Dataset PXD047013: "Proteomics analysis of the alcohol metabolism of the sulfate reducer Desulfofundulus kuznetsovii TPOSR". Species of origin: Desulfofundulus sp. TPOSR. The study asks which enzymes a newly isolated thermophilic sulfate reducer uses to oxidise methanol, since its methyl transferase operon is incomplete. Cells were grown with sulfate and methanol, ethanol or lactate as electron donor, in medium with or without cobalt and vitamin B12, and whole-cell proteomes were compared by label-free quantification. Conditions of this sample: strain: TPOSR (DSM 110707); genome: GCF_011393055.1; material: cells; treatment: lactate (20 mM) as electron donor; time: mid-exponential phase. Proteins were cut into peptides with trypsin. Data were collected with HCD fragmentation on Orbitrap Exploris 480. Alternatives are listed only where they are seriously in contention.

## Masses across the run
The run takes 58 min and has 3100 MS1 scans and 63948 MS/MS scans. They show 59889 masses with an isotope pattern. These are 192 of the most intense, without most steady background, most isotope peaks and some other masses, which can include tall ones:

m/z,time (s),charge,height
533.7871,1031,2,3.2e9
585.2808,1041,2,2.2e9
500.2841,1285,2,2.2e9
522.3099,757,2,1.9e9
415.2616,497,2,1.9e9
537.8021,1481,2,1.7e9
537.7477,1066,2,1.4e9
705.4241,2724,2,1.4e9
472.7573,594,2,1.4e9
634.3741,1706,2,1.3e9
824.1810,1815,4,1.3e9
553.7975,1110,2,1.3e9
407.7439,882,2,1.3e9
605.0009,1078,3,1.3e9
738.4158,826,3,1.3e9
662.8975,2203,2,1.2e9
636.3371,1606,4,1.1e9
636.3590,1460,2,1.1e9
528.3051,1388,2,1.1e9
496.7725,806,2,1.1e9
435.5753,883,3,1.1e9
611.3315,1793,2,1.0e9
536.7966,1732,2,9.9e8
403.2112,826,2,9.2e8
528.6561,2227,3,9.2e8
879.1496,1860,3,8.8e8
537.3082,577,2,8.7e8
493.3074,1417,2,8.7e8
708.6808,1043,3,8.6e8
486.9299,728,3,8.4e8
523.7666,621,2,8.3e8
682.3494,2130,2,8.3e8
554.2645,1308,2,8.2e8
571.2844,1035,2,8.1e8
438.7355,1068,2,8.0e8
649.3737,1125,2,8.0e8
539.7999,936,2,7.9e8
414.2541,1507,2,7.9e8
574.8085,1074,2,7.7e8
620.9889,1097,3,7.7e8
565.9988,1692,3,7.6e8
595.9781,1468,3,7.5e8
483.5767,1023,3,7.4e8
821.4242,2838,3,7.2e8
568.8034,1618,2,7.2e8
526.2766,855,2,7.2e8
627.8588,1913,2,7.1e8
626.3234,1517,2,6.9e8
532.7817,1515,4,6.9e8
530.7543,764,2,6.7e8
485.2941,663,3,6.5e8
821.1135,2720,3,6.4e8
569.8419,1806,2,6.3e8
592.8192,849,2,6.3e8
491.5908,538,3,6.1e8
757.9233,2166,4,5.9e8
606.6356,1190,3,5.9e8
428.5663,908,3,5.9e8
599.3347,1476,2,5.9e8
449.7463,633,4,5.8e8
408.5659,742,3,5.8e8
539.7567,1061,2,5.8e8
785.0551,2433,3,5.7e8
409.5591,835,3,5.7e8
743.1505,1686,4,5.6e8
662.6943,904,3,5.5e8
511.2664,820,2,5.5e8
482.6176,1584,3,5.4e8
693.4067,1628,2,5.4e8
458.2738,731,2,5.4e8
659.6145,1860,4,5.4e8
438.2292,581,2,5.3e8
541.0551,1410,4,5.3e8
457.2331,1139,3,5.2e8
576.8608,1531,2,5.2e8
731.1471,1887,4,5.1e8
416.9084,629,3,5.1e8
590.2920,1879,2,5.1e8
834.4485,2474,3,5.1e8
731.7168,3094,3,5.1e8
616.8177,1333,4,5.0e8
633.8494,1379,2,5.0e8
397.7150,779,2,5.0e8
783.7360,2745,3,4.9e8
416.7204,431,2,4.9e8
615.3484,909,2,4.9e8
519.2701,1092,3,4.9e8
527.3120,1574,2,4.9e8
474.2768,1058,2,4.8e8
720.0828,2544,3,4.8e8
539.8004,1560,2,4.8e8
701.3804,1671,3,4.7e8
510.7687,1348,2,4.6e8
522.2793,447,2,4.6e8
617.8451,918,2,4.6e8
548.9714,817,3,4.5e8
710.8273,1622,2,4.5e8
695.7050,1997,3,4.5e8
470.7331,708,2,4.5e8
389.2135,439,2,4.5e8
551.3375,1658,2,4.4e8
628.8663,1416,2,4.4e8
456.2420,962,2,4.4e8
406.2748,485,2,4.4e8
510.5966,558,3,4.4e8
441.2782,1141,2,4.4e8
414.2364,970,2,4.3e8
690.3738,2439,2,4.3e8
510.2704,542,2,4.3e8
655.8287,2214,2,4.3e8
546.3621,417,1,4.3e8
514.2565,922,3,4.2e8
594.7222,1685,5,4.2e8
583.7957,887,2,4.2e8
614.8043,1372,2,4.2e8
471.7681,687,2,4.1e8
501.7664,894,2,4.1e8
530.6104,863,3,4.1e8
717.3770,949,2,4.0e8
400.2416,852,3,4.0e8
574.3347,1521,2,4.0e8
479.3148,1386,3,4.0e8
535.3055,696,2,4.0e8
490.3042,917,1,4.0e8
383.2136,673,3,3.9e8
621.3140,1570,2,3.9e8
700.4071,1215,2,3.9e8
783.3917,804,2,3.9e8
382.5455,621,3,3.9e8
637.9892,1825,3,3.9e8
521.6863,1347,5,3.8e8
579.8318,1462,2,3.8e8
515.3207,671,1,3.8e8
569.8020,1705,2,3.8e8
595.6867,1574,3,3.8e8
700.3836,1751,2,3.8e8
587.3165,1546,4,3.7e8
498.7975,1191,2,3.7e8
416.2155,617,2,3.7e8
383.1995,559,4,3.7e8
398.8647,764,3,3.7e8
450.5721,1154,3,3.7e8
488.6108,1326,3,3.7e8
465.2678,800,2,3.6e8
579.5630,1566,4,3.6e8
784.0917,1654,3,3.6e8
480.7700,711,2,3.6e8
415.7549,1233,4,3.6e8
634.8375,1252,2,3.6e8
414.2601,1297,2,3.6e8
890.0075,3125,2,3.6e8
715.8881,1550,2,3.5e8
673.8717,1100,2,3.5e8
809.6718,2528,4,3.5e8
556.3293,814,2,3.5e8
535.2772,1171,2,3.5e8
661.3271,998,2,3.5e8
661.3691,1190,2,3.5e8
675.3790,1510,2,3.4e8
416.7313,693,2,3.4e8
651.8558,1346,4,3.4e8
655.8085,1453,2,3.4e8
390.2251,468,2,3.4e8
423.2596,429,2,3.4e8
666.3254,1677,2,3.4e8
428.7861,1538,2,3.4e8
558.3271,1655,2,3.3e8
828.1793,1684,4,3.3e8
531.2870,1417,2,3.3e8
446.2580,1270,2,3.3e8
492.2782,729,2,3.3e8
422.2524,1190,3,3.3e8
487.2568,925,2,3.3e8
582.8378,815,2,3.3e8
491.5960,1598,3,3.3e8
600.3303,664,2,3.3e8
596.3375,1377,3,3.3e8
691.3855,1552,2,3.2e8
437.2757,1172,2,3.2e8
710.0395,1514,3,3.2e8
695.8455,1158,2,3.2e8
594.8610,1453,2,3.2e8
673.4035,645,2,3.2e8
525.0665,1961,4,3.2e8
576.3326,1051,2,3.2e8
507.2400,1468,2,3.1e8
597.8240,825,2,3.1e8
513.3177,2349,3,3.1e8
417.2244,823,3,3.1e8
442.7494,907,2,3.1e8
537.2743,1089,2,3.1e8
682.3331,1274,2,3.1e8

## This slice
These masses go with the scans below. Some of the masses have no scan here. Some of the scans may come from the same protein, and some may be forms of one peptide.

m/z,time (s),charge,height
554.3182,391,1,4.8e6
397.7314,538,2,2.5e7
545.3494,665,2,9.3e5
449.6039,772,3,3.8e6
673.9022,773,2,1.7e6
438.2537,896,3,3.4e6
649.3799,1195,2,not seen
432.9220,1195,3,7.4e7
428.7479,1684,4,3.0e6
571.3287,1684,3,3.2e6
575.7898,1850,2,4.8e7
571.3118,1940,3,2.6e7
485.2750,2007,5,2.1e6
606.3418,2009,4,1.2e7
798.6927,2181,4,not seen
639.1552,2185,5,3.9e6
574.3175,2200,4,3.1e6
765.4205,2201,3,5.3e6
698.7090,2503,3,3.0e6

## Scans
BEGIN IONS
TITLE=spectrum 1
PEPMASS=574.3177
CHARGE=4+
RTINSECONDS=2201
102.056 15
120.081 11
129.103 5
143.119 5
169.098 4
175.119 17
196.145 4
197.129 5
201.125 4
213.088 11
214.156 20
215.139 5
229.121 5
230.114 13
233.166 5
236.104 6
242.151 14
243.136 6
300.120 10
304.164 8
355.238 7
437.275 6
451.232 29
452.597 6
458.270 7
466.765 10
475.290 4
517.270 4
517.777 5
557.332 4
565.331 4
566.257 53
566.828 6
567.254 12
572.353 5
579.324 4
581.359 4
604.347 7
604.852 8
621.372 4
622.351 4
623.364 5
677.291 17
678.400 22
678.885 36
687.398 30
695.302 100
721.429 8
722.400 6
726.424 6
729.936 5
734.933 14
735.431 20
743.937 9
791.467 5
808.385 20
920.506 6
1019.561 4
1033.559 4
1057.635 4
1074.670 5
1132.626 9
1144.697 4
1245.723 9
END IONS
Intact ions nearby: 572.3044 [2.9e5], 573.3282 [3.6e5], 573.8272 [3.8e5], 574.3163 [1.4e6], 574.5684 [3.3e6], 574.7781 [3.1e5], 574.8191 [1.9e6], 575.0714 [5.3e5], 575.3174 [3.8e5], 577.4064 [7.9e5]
Explained peaks:
| m/z | ion |
|---|---|
| 102.06 | immonium E |
| 120.08 | immonium F |
| 175.12 | y1 |
| 201.13 | IS internal |
| 213.09 | PD internal |
| 214.16 | a2 |
| 215.14 | LE-28 internal |
| 229.12 | VE internal |
| 242.15 | b2 |
| 243.14 | LE internal |
| 300.12 | SPD internal |
| 304.16 | y2 |
| 355.24 | b3 |
| 437.28 | b4-17 |
| 451.23 | y3 |
| 565.33 | b5-18 |
| 566.26 | y4 |
| 572.35 | b10-18^2 |
| 581.36 | b10^2 |
| 621.37 | b11-17^2 |
| 677.29 | y5-18 |
| 678.89 | b12-17^2 |
| 687.40 | b12^2 |
| 695.30 | y5 |
| 734.93 | b13-18^2 |
| 735.43 | b13-17^2 |
| 743.94 | b13^2 |
| 791.47 | b14-18^2 |
| 808.39 | y6 |
| 1057.64 | b9-17 |
| 1074.67 | b9 |
Sequence: QILVEKHLISPDLLEN[+0.9840]FER
Certainty: 99%

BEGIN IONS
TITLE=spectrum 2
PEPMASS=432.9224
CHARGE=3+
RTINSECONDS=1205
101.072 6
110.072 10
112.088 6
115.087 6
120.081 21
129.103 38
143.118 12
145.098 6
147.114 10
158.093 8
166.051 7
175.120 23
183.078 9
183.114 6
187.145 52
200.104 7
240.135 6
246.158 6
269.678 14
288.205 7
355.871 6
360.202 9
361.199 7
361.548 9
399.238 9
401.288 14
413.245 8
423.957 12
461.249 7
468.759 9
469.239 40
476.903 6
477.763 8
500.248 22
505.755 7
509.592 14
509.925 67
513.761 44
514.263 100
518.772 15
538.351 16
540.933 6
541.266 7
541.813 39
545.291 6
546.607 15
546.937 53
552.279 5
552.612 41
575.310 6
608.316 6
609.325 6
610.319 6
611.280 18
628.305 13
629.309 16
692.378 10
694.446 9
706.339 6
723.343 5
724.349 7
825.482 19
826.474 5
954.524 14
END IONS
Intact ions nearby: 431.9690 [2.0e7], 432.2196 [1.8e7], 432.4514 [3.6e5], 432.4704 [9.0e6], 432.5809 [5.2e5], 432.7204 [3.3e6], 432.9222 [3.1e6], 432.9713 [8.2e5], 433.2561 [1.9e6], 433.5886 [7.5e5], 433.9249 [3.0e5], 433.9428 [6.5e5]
Explained peaks:
| m/z | ion |
|---|---|
| 110.07 | immonium H |
| 112.09 | immonium R-17 |
| 158.09 | y1-17 |
| 175.12 | y1 |
| 187.15 | a2 |
| 269.68 | y4^2 |
| 288.21 | y2 |
| 361.55 | y9^3 |
| 399.24 | y10^3 |
| 401.29 | y3 |
| 413.25 | y7^2 |
| 468.76 | y8-18^2 |
| 477.76 | y8^2 |
| 538.35 | y4 |
| 541.81 | y9^2 |
| 694.45 | y6 |
| 825.48 | y7 |
| 954.52 | y8 |
Sequence: TLKEMGVHILR
Certainty: 99%
Likely also present: AQVREDFRDFTNAR, 4+, precursor 431.97. Ions: b2 200.10, y2 246.16, y3 360.20, y4 461.25, y5 608.32, y6 723.34

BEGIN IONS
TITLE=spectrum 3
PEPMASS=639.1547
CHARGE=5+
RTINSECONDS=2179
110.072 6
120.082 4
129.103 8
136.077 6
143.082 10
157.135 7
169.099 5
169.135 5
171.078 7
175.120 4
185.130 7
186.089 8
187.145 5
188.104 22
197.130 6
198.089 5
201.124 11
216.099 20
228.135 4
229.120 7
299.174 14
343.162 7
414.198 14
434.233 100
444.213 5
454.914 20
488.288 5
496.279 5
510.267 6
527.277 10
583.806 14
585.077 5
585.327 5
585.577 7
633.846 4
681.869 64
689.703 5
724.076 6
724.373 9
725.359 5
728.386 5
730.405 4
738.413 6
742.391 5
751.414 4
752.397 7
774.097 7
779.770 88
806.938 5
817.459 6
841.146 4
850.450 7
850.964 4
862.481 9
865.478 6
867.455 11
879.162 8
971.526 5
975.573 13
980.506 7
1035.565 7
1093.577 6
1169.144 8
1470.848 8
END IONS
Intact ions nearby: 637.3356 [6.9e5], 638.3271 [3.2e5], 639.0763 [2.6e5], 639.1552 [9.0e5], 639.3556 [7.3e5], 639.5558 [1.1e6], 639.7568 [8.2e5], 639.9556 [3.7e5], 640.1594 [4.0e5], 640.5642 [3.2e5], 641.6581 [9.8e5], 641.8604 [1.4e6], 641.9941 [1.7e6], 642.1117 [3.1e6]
Explained peaks:
| m/z | ion |
|---|---|
| 110.07 | immonium H |
| 157.14 | AI-28 internal |
| 169.10 | PA internal |
| 169.14 | PV-28 internal |
| 175.12 | y1 |
| 185.13 | AI internal |
| 186.09 | NA internal |
| 188.10 | a2 |
| 197.13 | PV internal |
| 198.09 | b2-18 |
| 201.12 | LS internal |
| 216.10 | b2 |
| 228.14 | IN internal |
| 229.12 | LD internal |
| 299.17 | INA internal |
| 343.16 | DIN internal |
| 414.20 | DINA internal |
| 434.23 | y8^2 |
| 444.21 | b4 |
| 454.91 | y13^3 |
| 496.28 | PVIAD internal |
| 583.81 | y11^2 |
| 681.87 | y13^2 |
| 724.37 | b7-18 |
| 725.36 | b7-17 |
| 738.41 | y14^2 |
| 752.40 | y7-18 |
| 779.77 | y22^3 |
| 806.94 | y15^2 |
| 817.46 | y23^3 |
| 841.15 | y24^3 |
| 850.45 | y16^2 |
| 867.46 | y8 |
| 879.16 | y25^3 |
| 971.53 | y18^2 |
| 1035.57 | y19^2 |
| 1169.14 | y22^2 |
Sequence: NTLDINAIPAVKELSHLPVIADPSHGTGRR
Certainty: 99%

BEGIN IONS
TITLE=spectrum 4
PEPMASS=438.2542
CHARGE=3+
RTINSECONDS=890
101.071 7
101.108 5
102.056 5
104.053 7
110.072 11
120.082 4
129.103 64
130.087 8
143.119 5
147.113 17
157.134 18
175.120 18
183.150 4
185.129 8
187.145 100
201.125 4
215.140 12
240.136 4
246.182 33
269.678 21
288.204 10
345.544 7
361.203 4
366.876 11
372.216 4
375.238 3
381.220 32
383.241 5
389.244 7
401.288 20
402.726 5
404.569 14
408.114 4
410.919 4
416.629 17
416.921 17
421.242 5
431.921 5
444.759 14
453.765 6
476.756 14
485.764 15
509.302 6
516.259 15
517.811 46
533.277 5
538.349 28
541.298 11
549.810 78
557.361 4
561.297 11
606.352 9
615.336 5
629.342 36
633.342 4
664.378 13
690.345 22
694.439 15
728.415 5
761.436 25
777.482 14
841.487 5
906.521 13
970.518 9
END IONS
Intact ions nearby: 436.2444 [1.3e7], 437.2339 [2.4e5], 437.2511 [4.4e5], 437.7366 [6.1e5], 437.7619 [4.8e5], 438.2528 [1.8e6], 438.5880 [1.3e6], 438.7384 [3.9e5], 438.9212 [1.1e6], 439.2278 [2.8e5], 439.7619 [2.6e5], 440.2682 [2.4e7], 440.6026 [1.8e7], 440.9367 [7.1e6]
Relative to scan 2, this peptide measures about 16.00 Da heavier. The peaks in common include that scan's y1, y2, y3, y4, y4^2 and y6. Shifted by that mass, divided by the ion's charge: scan 2's y7^2 to 421.24, y8 to 970.52, y8^2 to 485.76, y9^2 to 549.81, y9^3 to 366.88.
Explained peaks:
| m/z | ion |
|---|---|
| 101.11 | immonium K |
| 102.06 | immonium E |
| 104.05 | immonium M |
| 110.07 | immonium H |
| 175.12 | y1 |
| 187.15 | a2 |
| 215.14 | b2 |
| 269.68 | y4^2 |
| 288.20 | y2 |
| 366.88 | y9^3 |
| 389.24 | y7-64^2 |
| 401.29 | y3 |
| 404.57 | y10^3 |
| 416.92 | p-64^3 |
| 421.24 | y7^2 |
| 453.77 | y8-64^2 |
| 476.76 | y8-18^2 |
| 485.76 | y8^2 |
| 517.81 | y9-64^2 |
| 538.35 | y4 |
| 541.30 | y9-17^2 |
| 549.81 | y9^2 |
| 606.35 | y10^2 |
| 694.44 | y6 |
| 906.52 | y8-64 |
| 970.52 | y8 |
Sequence: TLKEM[+15.9949]GVHILR
Certainty: 99%

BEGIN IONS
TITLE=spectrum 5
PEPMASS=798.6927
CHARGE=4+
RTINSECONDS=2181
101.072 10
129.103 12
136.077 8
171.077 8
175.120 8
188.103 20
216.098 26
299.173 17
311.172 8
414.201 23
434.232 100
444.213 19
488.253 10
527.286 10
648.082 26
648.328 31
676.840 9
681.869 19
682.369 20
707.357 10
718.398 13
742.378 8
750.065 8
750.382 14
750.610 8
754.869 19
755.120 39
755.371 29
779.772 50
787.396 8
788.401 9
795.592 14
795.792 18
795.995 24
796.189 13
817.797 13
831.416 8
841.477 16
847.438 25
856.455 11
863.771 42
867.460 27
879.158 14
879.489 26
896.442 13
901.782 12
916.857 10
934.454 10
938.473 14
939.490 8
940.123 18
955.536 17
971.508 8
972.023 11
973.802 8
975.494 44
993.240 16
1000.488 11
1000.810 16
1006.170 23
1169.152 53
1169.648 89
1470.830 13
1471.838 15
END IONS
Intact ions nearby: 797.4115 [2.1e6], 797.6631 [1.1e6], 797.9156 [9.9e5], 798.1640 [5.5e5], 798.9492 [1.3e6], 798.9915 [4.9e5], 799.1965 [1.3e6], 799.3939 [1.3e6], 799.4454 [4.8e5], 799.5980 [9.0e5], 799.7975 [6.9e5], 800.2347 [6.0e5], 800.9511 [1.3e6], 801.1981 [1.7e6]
The same neutral mass as scan 3, at another charge and at about the same time. Recurring here: that scan's b4, y1, y8, y8^2, y13^2, y22^2, y22^3 and y25^3.
Explained peaks:
| m/z | ion |
|---|---|
| 175.12 | y1 |
| 188.10 | a2 |
| 216.10 | b2 |
| 299.17 | INA internal |
| 311.17 | b3-18 |
| 414.20 | DINA internal |
| 434.23 | y8^2 |
| 444.21 | b4 |
| 681.87 | y13^2 |
| 682.37 | y13^2+i |
| 742.38 | b7 |
| 779.77 | y22^3 |
| 867.46 | y8 |
| 879.16 | y25^3 |
| 879.49 | y25^3+i |
| 916.86 | y26^3 |
| 955.54 | b18-17^2 |
| 1169.15 | y22^2 |
| 1169.65 | y22^2+i |
Sequence: NTLDINAIPAVKELSHLPVIADPSHGTGRR
Certainty: 90%

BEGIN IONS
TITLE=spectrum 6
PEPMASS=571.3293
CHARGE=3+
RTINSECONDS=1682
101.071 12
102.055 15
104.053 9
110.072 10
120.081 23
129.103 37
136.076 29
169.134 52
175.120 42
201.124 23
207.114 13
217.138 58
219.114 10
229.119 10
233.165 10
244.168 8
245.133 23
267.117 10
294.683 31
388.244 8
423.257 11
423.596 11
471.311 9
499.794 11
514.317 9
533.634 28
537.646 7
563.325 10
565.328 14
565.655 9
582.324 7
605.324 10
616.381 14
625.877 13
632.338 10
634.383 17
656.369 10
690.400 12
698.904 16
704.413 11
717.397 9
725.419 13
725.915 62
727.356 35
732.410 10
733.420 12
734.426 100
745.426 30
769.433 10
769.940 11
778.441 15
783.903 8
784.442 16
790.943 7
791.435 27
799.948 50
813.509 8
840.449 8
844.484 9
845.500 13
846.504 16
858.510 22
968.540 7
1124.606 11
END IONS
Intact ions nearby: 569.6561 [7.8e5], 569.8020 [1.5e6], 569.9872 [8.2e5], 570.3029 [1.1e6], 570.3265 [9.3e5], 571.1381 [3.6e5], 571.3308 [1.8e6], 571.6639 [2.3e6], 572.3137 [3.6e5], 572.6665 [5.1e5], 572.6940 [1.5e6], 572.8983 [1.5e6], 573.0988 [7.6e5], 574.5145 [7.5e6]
Explained peaks:
| m/z | ion |
|---|---|
| 102.06 | immonium E |
| 104.05 | immonium M |
| 175.12 | y1 |
| 201.12 | SL internal |
| 217.14 | a2 |
| 245.13 | b2 |
| 294.68 | y5^2 |
| 388.24 | y3 |
| 499.79 | y9^2 |
| 533.63 | y14^3 |
| 565.33 | p-18^3 |
| 565.66 | p-17^3 |
| 625.88 | y11-17^2 |
| 634.38 | y11^2 |
| 690.40 | y12-17^2 |
| 698.90 | y12^2 |
| 717.40 | y6 |
| 725.42 | y13-18^2 |
| 725.92 | y13-17^2 |
| 734.43 | y13^2 |
| 769.43 | b14^2 |
| 769.94 | b14^2+i |
| 790.94 | y14-18^2 |
| 791.44 | y14-17^2 |
| 799.95 | y14^2 |
| 1124.61 | b10 |
Sequence: LMAELRPLAESLGRR
Certainty: 99%

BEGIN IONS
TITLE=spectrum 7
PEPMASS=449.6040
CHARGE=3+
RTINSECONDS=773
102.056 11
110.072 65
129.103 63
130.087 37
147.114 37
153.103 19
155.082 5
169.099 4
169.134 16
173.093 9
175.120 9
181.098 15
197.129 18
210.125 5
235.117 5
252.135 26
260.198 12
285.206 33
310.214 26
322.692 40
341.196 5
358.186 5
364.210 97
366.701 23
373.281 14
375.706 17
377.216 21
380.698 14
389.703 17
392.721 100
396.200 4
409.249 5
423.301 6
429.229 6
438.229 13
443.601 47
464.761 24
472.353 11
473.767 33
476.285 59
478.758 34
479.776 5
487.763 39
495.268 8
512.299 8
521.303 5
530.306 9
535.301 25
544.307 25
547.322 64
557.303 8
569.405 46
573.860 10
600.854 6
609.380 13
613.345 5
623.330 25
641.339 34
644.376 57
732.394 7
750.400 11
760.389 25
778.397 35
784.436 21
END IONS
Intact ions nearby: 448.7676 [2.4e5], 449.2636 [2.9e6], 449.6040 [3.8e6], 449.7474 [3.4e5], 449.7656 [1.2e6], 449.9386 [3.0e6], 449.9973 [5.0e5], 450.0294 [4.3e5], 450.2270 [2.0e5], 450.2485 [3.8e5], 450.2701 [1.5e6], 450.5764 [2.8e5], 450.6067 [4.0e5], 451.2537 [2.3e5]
Explained peaks:
| m/z | ion |
|---|---|
| 102.06 | a1 |
| 110.07 | immonium H |
| 129.10 | y1-18 |
| 130.09 | y1-17 |
| 147.11 | y1 |
| 169.13 | PV-28 internal |
| 173.09 | a2 |
| 197.13 | PV internal |
| 260.20 | y2 |
| 285.21 | y5^2 |
| 310.21 | PVL internal |
| 373.28 | y3 |
| 380.70 | b7-18^2 |
| 389.70 | b7^2 |
| 396.20 | b4-18 |
| 409.25 | y7-17^2 |
| 423.30 | PVLL internal |
| 429.23 | b8-18^2 |
| 438.23 | b8^2 |
| 443.60 | p-18^3 |
| 472.35 | y4 |
| 478.76 | b9-18^2 |
| 487.76 | b9^2 |
| 495.27 | b5-18 |
| 535.30 | b10-18^2 |
| 544.31 | b10^2 |
| 569.41 | y5 |
| 573.86 | y10^2 |
| 600.85 | b11^2 |
| 609.38 | y11^2 |
| 613.35 | a6 |
| 623.33 | b6-18 |
| 641.34 | b6 |
| 750.40 | a7 |
| 760.39 | b7-18 |
| 778.40 | b7 |
Sequence: EAGRVQHPVLLK
Certainty: 99%

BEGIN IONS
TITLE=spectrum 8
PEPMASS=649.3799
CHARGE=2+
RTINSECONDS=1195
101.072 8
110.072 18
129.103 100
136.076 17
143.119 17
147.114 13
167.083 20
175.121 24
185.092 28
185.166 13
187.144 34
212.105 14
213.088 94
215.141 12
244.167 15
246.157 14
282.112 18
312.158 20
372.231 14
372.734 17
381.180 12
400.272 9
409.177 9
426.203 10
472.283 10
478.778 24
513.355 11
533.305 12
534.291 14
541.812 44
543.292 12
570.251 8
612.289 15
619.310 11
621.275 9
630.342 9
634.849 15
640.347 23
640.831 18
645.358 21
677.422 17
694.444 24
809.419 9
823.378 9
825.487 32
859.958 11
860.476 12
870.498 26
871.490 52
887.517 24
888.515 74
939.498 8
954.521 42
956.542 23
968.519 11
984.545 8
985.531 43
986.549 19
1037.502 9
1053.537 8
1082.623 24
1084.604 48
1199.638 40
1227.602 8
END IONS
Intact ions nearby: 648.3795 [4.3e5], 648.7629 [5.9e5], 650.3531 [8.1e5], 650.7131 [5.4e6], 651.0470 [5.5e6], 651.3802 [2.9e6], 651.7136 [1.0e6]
Explained peaks:
| m/z | ion |
|---|---|
| 110.07 | immonium H |
| 175.12 | y1 |
| 187.14 | a2 |
| 215.14 | b2 |
| 472.28 | b4 |
| 533.31 | y9-17^2 |
| 541.81 | y9^2 |
| 677.42 | y6-17 |
| 694.44 | y6 |
| 825.49 | y7 |
| 954.52 | y8 |
| 1082.62 | y9 |
Sequence: TLKEMGVHILR at M+1
Certainty: 99%

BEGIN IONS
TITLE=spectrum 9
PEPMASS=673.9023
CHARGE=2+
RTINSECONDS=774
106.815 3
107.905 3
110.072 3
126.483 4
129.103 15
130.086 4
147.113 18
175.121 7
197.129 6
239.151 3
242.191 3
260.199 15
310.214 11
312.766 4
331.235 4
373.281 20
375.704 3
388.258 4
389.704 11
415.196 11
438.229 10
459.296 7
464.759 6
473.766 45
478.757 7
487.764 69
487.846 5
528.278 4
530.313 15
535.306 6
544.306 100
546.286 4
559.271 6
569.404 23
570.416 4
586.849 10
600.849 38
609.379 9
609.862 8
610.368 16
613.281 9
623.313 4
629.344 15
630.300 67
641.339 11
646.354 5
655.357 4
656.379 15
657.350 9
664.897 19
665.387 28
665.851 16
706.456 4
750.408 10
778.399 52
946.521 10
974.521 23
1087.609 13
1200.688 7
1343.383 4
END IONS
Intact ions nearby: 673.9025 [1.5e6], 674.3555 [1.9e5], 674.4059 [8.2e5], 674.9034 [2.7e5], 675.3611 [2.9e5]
The same neutral mass as scan 7, in a different charge state and at about the same time. Recurring here: that scan's b9^2, b10^2, b11^2, y1, y2, y3, y5 and y11^2.
Explained peaks:
| m/z | ion |
|---|---|
| 110.07 | immonium H |
| 129.10 | y1-18 |
| 130.09 | y1-17 |
| 147.11 | y1 |
| 197.13 | PV internal |
| 260.20 | y2 |
| 310.21 | PVL internal |
| 373.28 | y3 |
| 389.70 | b7^2 |
| 438.23 | b8^2 |
| 478.76 | b9-18^2 |
| 487.76 | b9^2 |
| 535.31 | b10-18^2 |
| 544.31 | b10^2 |
| 569.40 | y5 |
| 600.85 | b11^2 |
| 609.38 | y11^2 |
| 641.34 | b6 |
| 664.90 | p-18^2 |
| 665.39 | p-17^2 |
| 750.41 | a7 |
| 778.40 | b7 |
| 946.52 | a9 |
| 974.52 | b9 |
| 1087.61 | b10 |
| 1200.69 | b11 |
Sequence: EAGRVQHPVLLK
Certainty: 99%

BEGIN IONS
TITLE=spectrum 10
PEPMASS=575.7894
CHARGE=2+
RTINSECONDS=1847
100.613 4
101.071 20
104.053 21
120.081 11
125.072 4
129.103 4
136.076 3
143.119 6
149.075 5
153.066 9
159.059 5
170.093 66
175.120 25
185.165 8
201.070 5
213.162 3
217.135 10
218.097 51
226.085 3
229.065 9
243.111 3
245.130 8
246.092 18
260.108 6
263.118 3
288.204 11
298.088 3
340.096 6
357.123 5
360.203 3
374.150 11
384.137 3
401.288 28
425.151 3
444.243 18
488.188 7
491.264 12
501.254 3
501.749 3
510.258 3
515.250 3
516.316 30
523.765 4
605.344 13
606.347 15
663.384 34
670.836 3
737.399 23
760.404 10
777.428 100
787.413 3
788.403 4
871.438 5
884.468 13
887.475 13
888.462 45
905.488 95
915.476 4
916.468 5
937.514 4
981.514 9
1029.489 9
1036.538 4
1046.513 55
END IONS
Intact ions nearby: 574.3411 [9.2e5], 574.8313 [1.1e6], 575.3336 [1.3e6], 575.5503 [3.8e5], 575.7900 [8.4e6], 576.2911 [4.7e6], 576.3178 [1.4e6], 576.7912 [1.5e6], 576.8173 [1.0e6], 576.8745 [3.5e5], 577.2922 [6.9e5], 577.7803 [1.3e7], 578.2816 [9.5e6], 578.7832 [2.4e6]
Explained peaks:
| m/z | ion |
|---|---|
| 101.07 | immonium Q |
| 104.05 | immonium M |
| 120.08 | immonium F |
| 175.12 | y1 |
| 218.10 | a2 |
| 229.07 | b2-17 |
| 243.11 | QN internal |
| 246.09 | b2 |
| 260.11 | MQ internal |
| 288.20 | y2 |
| 357.12 | b3-17 |
| 374.15 | b3 |
| 401.29 | y3 |
| 444.24 | y7-18^2 |
| 510.26 | y8-17^2 |
| 516.32 | y4 |
| 663.38 | y5 |
| 760.40 | y6-17 |
| 777.43 | y6 |
| 887.48 | y7-18 |
| 888.46 | y7-17 |
| 905.49 | y7 |
Sequence: NMQNFDLLR
Certainty: 99%

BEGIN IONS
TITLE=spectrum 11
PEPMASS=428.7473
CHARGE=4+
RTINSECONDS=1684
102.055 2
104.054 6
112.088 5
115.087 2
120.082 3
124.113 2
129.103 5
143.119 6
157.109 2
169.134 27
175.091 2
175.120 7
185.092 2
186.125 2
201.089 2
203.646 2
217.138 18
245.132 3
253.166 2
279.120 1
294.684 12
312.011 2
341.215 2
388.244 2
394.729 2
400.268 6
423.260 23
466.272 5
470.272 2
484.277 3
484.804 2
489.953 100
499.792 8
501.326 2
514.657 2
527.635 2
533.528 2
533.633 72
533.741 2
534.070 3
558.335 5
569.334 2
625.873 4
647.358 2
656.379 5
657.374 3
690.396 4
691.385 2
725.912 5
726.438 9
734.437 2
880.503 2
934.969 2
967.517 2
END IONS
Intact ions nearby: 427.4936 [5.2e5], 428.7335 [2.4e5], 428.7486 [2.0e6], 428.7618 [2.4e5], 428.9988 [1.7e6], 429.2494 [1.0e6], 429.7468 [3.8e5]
Same neutral mass as scan 6, in a different charge state and at about the same time. Shared peaks include scan 6's b2, y1, y3, y5^2, y9^2, y13^2 and y14^3.
Explained peaks:
| m/z | ion |
|---|---|
| 102.06 | immonium E |
| 104.05 | immonium M |
| 112.09 | immonium R-17 |
| 157.11 | y1-18 |
| 175.12 | y1 |
| 201.09 | AE internal |
| 217.14 | a2 |
| 245.13 | b2 |
| 294.68 | y5^2 |
| 388.24 | y3 |
| 394.73 | y7^2 |
| 423.26 | y11^3 |
| 466.27 | y12^3 |
| 470.27 | AELR internal |
| 489.95 | y13^3 |
| 499.79 | y9^2 |
| 501.33 | y4 |
| 533.63 | y14^3 |
| 569.33 | y10-17^2 |
| 625.87 | y11-17^2 |
| 690.40 | y12-17^2 |
| 691.39 | b13^2 |
| 725.91 | y13-17^2 |
| 734.44 | y13^2 |
Sequence: LMAELRPLAESLGRR
Certainty: 99%

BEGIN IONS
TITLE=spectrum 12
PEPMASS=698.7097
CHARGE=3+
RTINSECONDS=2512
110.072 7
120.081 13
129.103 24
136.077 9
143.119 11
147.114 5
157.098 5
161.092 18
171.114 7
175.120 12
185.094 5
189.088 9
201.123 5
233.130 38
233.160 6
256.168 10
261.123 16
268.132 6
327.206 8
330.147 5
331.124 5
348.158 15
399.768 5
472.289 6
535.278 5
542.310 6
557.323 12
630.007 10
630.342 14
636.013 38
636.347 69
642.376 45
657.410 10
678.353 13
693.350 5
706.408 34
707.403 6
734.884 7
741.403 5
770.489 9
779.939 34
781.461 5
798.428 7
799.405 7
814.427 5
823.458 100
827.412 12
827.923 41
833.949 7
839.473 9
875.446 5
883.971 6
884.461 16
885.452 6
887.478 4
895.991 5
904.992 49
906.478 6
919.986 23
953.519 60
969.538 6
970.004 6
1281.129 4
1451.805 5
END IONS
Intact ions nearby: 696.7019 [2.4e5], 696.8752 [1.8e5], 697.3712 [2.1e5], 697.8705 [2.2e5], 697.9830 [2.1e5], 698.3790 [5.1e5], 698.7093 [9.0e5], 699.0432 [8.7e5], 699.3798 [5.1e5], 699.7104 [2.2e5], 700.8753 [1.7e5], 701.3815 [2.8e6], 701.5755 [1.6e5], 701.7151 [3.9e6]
Explained peaks:
| m/z | ion |
|---|---|
| 120.08 | immonium F |
| 136.08 | immonium Y |
| 143.12 | GL-28 internal |
| 161.09 | a2 |
| 171.11 | GL internal |
| 175.12 | y1 |
| 185.09 | SP internal |
| 189.09 | b2 |
| 233.13 | PY-28 internal |
| 261.12 | PY internal |
| 268.13 | b3-18 |
| 330.15 | SPY-18 internal |
| 348.16 | SPY internal |
| 399.77 | y7^2 |
| 557.32 | y10^2 |
| 636.01 | y17^3 |
| 636.35 | y17^3+i |
| 642.38 | y12^2 |
| 706.41 | y13^2 |
| 779.94 | y14^2 |
| 823.46 | y15^2 |
| 895.99 | y16-18^2 |
| 904.99 | y16^2 |
| 953.52 | y17^2 |
Sequence: TSPYSFQGLGEEGLRILAR
Certainty: 99%
Likely also present: GVVAIGEIGLDYYRDLSPR, 3+, precursor 698.37. Ions: b2 157.10, b3 256.17, b4 327.21, y4 472.29, y7 906.48

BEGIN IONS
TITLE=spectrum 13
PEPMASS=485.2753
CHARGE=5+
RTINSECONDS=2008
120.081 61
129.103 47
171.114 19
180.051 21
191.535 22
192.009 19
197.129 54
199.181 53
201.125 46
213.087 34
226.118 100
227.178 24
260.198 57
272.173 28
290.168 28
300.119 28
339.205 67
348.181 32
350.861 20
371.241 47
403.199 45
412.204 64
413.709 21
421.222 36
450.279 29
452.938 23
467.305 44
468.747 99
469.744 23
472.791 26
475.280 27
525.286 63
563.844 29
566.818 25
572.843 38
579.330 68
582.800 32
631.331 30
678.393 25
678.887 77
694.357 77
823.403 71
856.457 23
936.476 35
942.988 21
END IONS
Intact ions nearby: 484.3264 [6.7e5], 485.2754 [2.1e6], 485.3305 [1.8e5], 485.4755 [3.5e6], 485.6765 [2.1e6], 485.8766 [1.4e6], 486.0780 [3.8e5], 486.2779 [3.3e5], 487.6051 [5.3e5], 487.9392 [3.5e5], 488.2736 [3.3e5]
Against scan 1, the neutral mass is about 128.10 Da heavier. Shifted by that mass: that scan's y3 to 579.33 (y4 here), y4 to 694.36 (y5 here), y5 to 823.40 (y6 here), y6 to 936.48 (y7 here).
Explained peaks:
| m/z | ion |
|---|---|
| 120.08 | immonium F |
| 129.10 | y1-18 |
| 199.18 | IL-28 internal |
| 201.13 | IS internal |
| 213.09 | PD internal |
| 227.18 | IL internal |
| 290.17 | y4^2 |
| 300.12 | SPD internal |
| 403.20 | y6-18^2 |
| 412.20 | y6^2 |
| 421.22 | y10^3 |
| 468.75 | y7^2 |
| 472.79 | b8-17^2 |
| 525.29 | y8^2 |
| 572.84 | b10-17^2 |
| 579.33 | y4 |
| 582.80 | y9^2 |
| 631.33 | y10^2 |
| 678.39 | b12-18^2 |
| 678.89 | b12-17^2 |
| 694.36 | y5 |
| 823.40 | y6 |
| 856.46 | y14^2 |
| 936.48 | y7 |
Sequence: QILVEKHLISPDLLEN[+0.9840]FERK
Certainty: 90%

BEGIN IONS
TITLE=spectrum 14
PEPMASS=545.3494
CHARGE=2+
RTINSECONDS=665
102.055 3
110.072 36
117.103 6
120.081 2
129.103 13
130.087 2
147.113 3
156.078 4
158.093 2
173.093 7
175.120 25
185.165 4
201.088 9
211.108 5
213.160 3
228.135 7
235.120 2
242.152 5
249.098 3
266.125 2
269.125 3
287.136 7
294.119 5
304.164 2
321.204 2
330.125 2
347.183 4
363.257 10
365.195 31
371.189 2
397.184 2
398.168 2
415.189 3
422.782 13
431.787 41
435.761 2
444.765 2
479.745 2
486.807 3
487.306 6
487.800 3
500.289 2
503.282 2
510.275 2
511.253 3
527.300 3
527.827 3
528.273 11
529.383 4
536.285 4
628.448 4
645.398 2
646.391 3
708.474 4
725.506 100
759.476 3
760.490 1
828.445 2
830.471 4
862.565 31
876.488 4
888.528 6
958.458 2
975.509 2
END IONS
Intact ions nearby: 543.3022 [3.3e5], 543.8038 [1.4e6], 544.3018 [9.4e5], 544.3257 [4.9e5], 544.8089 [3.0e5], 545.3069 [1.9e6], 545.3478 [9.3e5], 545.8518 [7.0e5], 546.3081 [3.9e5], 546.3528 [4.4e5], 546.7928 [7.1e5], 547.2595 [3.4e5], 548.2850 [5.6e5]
Explained peaks:
| m/z | ion |
|---|---|
| 110.07 | immonium H |
| 158.09 | y1-17 |
| 175.12 | y1 |
| 185.17 | VL-28 internal |
| 211.11 | b2-17 |
| 213.16 | VL internal |
| 228.14 | b2 |
| 235.12 | HP internal |
| 266.13 | QH internal |
| 347.18 | b3-18 |
| 363.26 | y6^2 |
| 365.20 | b3 |
| 431.79 | y7^2 |
| 487.31 | y8-17^2 |
| 529.38 | y4 |
| 628.45 | y5 |
| 708.47 | y6-17 |
| 725.51 | y6 |
| 862.57 | y7 |
Sequence: VQHPVLLKR
Certainty: 99%

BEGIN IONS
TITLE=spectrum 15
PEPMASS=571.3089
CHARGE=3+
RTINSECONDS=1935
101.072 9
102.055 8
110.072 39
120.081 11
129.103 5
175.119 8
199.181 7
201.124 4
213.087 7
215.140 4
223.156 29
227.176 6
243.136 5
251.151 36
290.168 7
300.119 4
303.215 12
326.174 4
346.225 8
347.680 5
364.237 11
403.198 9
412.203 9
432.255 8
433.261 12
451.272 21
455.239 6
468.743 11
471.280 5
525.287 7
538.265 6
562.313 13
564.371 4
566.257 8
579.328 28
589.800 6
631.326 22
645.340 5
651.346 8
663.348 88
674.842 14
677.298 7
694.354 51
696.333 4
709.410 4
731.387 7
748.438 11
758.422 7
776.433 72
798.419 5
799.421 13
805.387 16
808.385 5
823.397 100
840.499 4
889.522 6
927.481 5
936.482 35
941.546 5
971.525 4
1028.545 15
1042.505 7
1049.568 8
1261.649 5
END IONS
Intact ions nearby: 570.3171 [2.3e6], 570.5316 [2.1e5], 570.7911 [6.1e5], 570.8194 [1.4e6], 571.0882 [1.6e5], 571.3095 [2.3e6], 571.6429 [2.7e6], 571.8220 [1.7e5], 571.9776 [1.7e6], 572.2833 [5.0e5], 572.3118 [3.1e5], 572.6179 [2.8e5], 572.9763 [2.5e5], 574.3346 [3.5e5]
Relative to scan 13, this peptide measures about 710.44 Da lighter. The peaks in common include scan 13's y4^2, y5, y6, y6^2, y7, y7^2, y8^2 and y10^2.
Explained peaks:
| m/z | ion |
|---|---|
| 102.06 | immonium E |
| 110.07 | immonium H |
| 120.08 | immonium F |
| 129.10 | y1-18 |
| 199.18 | LI-28 internal |
| 201.12 | IS internal |
| 213.09 | PD internal |
| 215.14 | LE-28 internal |
| 223.16 | a2 |
| 227.18 | LI internal |
| 243.14 | LE internal |
| 251.15 | b2 |
| 290.17 | y4^2 |
| 300.12 | SPD internal |
| 303.22 | y2 |
| 326.17 | PDL internal |
| 346.23 | b3-18 |
| 347.68 | y5^2 |
| 364.24 | b3 |
| 403.20 | y6-18^2 |
| 412.20 | y6^2 |
| 432.26 | y3 |
| 433.26 | b4-18 |
| 451.27 | b4 |
| 468.74 | y7^2 |
| 525.29 | y8^2 |
| 579.33 | y4 |
| 631.33 | y10^2 |
| 645.34 | b6-18 |
| 663.35 | b6 |
| 674.84 | y11^2 |
| 694.35 | y5 |
| 731.39 | y12^2 |
| 748.44 | a7 |
| 758.42 | b7-18 |
| 776.43 | b7 |
| 805.39 | y6-18 |
| 823.40 | y6 |
| 889.52 | b8 |
| 936.48 | y7 |
| 1049.57 | y8 |
| 1261.65 | y10 |
Sequence: HLISPDLLEN[+0.9840]FERK
Certainty: 99%

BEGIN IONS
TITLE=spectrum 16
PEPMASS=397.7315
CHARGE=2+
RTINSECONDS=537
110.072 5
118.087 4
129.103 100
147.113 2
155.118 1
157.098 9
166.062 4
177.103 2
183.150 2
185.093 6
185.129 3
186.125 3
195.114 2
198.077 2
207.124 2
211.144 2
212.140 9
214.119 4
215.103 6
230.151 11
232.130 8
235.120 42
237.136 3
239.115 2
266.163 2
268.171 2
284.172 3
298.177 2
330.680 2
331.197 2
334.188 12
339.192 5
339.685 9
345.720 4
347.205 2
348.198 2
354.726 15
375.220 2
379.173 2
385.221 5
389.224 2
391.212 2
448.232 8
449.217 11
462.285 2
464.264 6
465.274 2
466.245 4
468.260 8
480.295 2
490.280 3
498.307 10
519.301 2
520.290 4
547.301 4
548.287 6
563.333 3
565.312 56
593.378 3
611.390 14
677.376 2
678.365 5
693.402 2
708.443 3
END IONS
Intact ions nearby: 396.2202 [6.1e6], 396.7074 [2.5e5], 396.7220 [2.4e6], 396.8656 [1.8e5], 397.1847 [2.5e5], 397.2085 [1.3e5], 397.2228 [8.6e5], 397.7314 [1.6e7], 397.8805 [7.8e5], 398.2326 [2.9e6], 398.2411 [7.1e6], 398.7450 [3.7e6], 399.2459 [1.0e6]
Explained peaks:
| m/z | ion |
|---|---|
| 212.14 | b2-18 |
| 230.15 | b2 |
| 347.21 | y6^2 |
| 389.22 | p-17^2 |
| 490.28 | y4-18 |
| 548.29 | y5-17 |
| 565.31 | y5 |
| 693.40 | y6 |
Sequence: TKGYAVR
Certainty: 50%

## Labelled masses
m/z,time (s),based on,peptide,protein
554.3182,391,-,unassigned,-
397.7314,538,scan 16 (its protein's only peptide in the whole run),TKGYAVR (uncertain),"Type IV secretion system protein VirD4 (A0A1M6EV57), if the peptide is right (rests on one peptide)"
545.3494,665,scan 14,VQHPVLLKR,3-deoxy-D-arabinoheptulosonate-7-phosphate synthase (A0A1M6HH68)
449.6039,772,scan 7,EAGRVQHPVLLK,3-deoxy-D-arabinoheptulosonate-7-phosphate synthase (A0A1M6HH68)
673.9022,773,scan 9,EAGRVQHPVLLK,3-deoxy-D-arabinoheptulosonate-7-phosphate synthase (A0A1M6HH68)
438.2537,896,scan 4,TLKEM[+15.9949]GVHILR,3-deoxy-D-arabinoheptulosonate-7-phosphate synthase (A0A1M6HH68)
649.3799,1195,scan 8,TLKEMGVHILR at M+1,3-deoxy-D-arabinoheptulosonate-7-phosphate synthase (A0A1M6HH68)
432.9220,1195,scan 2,TLKEMGVHILR,3-deoxy-D-arabinoheptulosonate-7-phosphate synthase (A0A1M6HH68)
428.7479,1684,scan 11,LMAELRPLAESLGRR,3-deoxy-D-arabinoheptulosonate-7-phosphate synthase (A0A1M6HH68)
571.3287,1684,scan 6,LMAELRPLAESLGRR,3-deoxy-D-arabinoheptulosonate-7-phosphate synthase (A0A1M6HH68)
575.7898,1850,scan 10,NMQNFDLLR,3-deoxy-D-arabinoheptulosonate-7-phosphate synthase (A0A1M6HH68)
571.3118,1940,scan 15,HLISPDLLEN[+0.9840]FERK,mcsB
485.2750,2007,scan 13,QILVEKHLISPDLLEN[+0.9840]FERK,mcsB
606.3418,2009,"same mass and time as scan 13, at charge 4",QILVEKHLISPDLLEN[+0.9840]FERK,mcsB
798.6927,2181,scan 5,NTLDINAIPAVKELSHLPVIADPSHGTGRR,3-deoxy-D-arabinoheptulosonate-7-phosphate synthase (A0A1M6HH68)
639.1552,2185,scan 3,NTLDINAIPAVKELSHLPVIADPSHGTGRR,3-deoxy-D-arabinoheptulosonate-7-phosphate synthase (A0A1M6HH68)
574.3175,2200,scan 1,QILVEKHLISPDLLEN[+0.9840]FER,mcsB
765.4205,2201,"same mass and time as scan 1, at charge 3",QILVEKHLISPDLLEN[+0.9840]FER,mcsB
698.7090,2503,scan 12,TSPYSFQGLGEEGLRILAR,3-deoxy-D-arabinoheptulosonate-7-phosphate synthase (A0A1M6HH68)

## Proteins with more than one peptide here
- Scans 1, 13 and 15: 3 peptides of Protein-arginine kinase (mcsB, A0A6N7IQW2, Desulfofundulus thermobenzoicus). These scans cover residues 87-106 of its 357 residues.
- Scans 2, 3, 4, 5, 6, 7, 8, 9, 10, 11, 12 and 14: 7 peptides of 3-deoxy-D-arabinoheptulosonate-7-phosphate synthase (SAMN02745219_02015, A0A1M6HH68, Desulfofundulus thermosubterraneus). These scans cover residues 51-61, 69-87, 122-143, 183-212 and 257-271 of its 273 residues.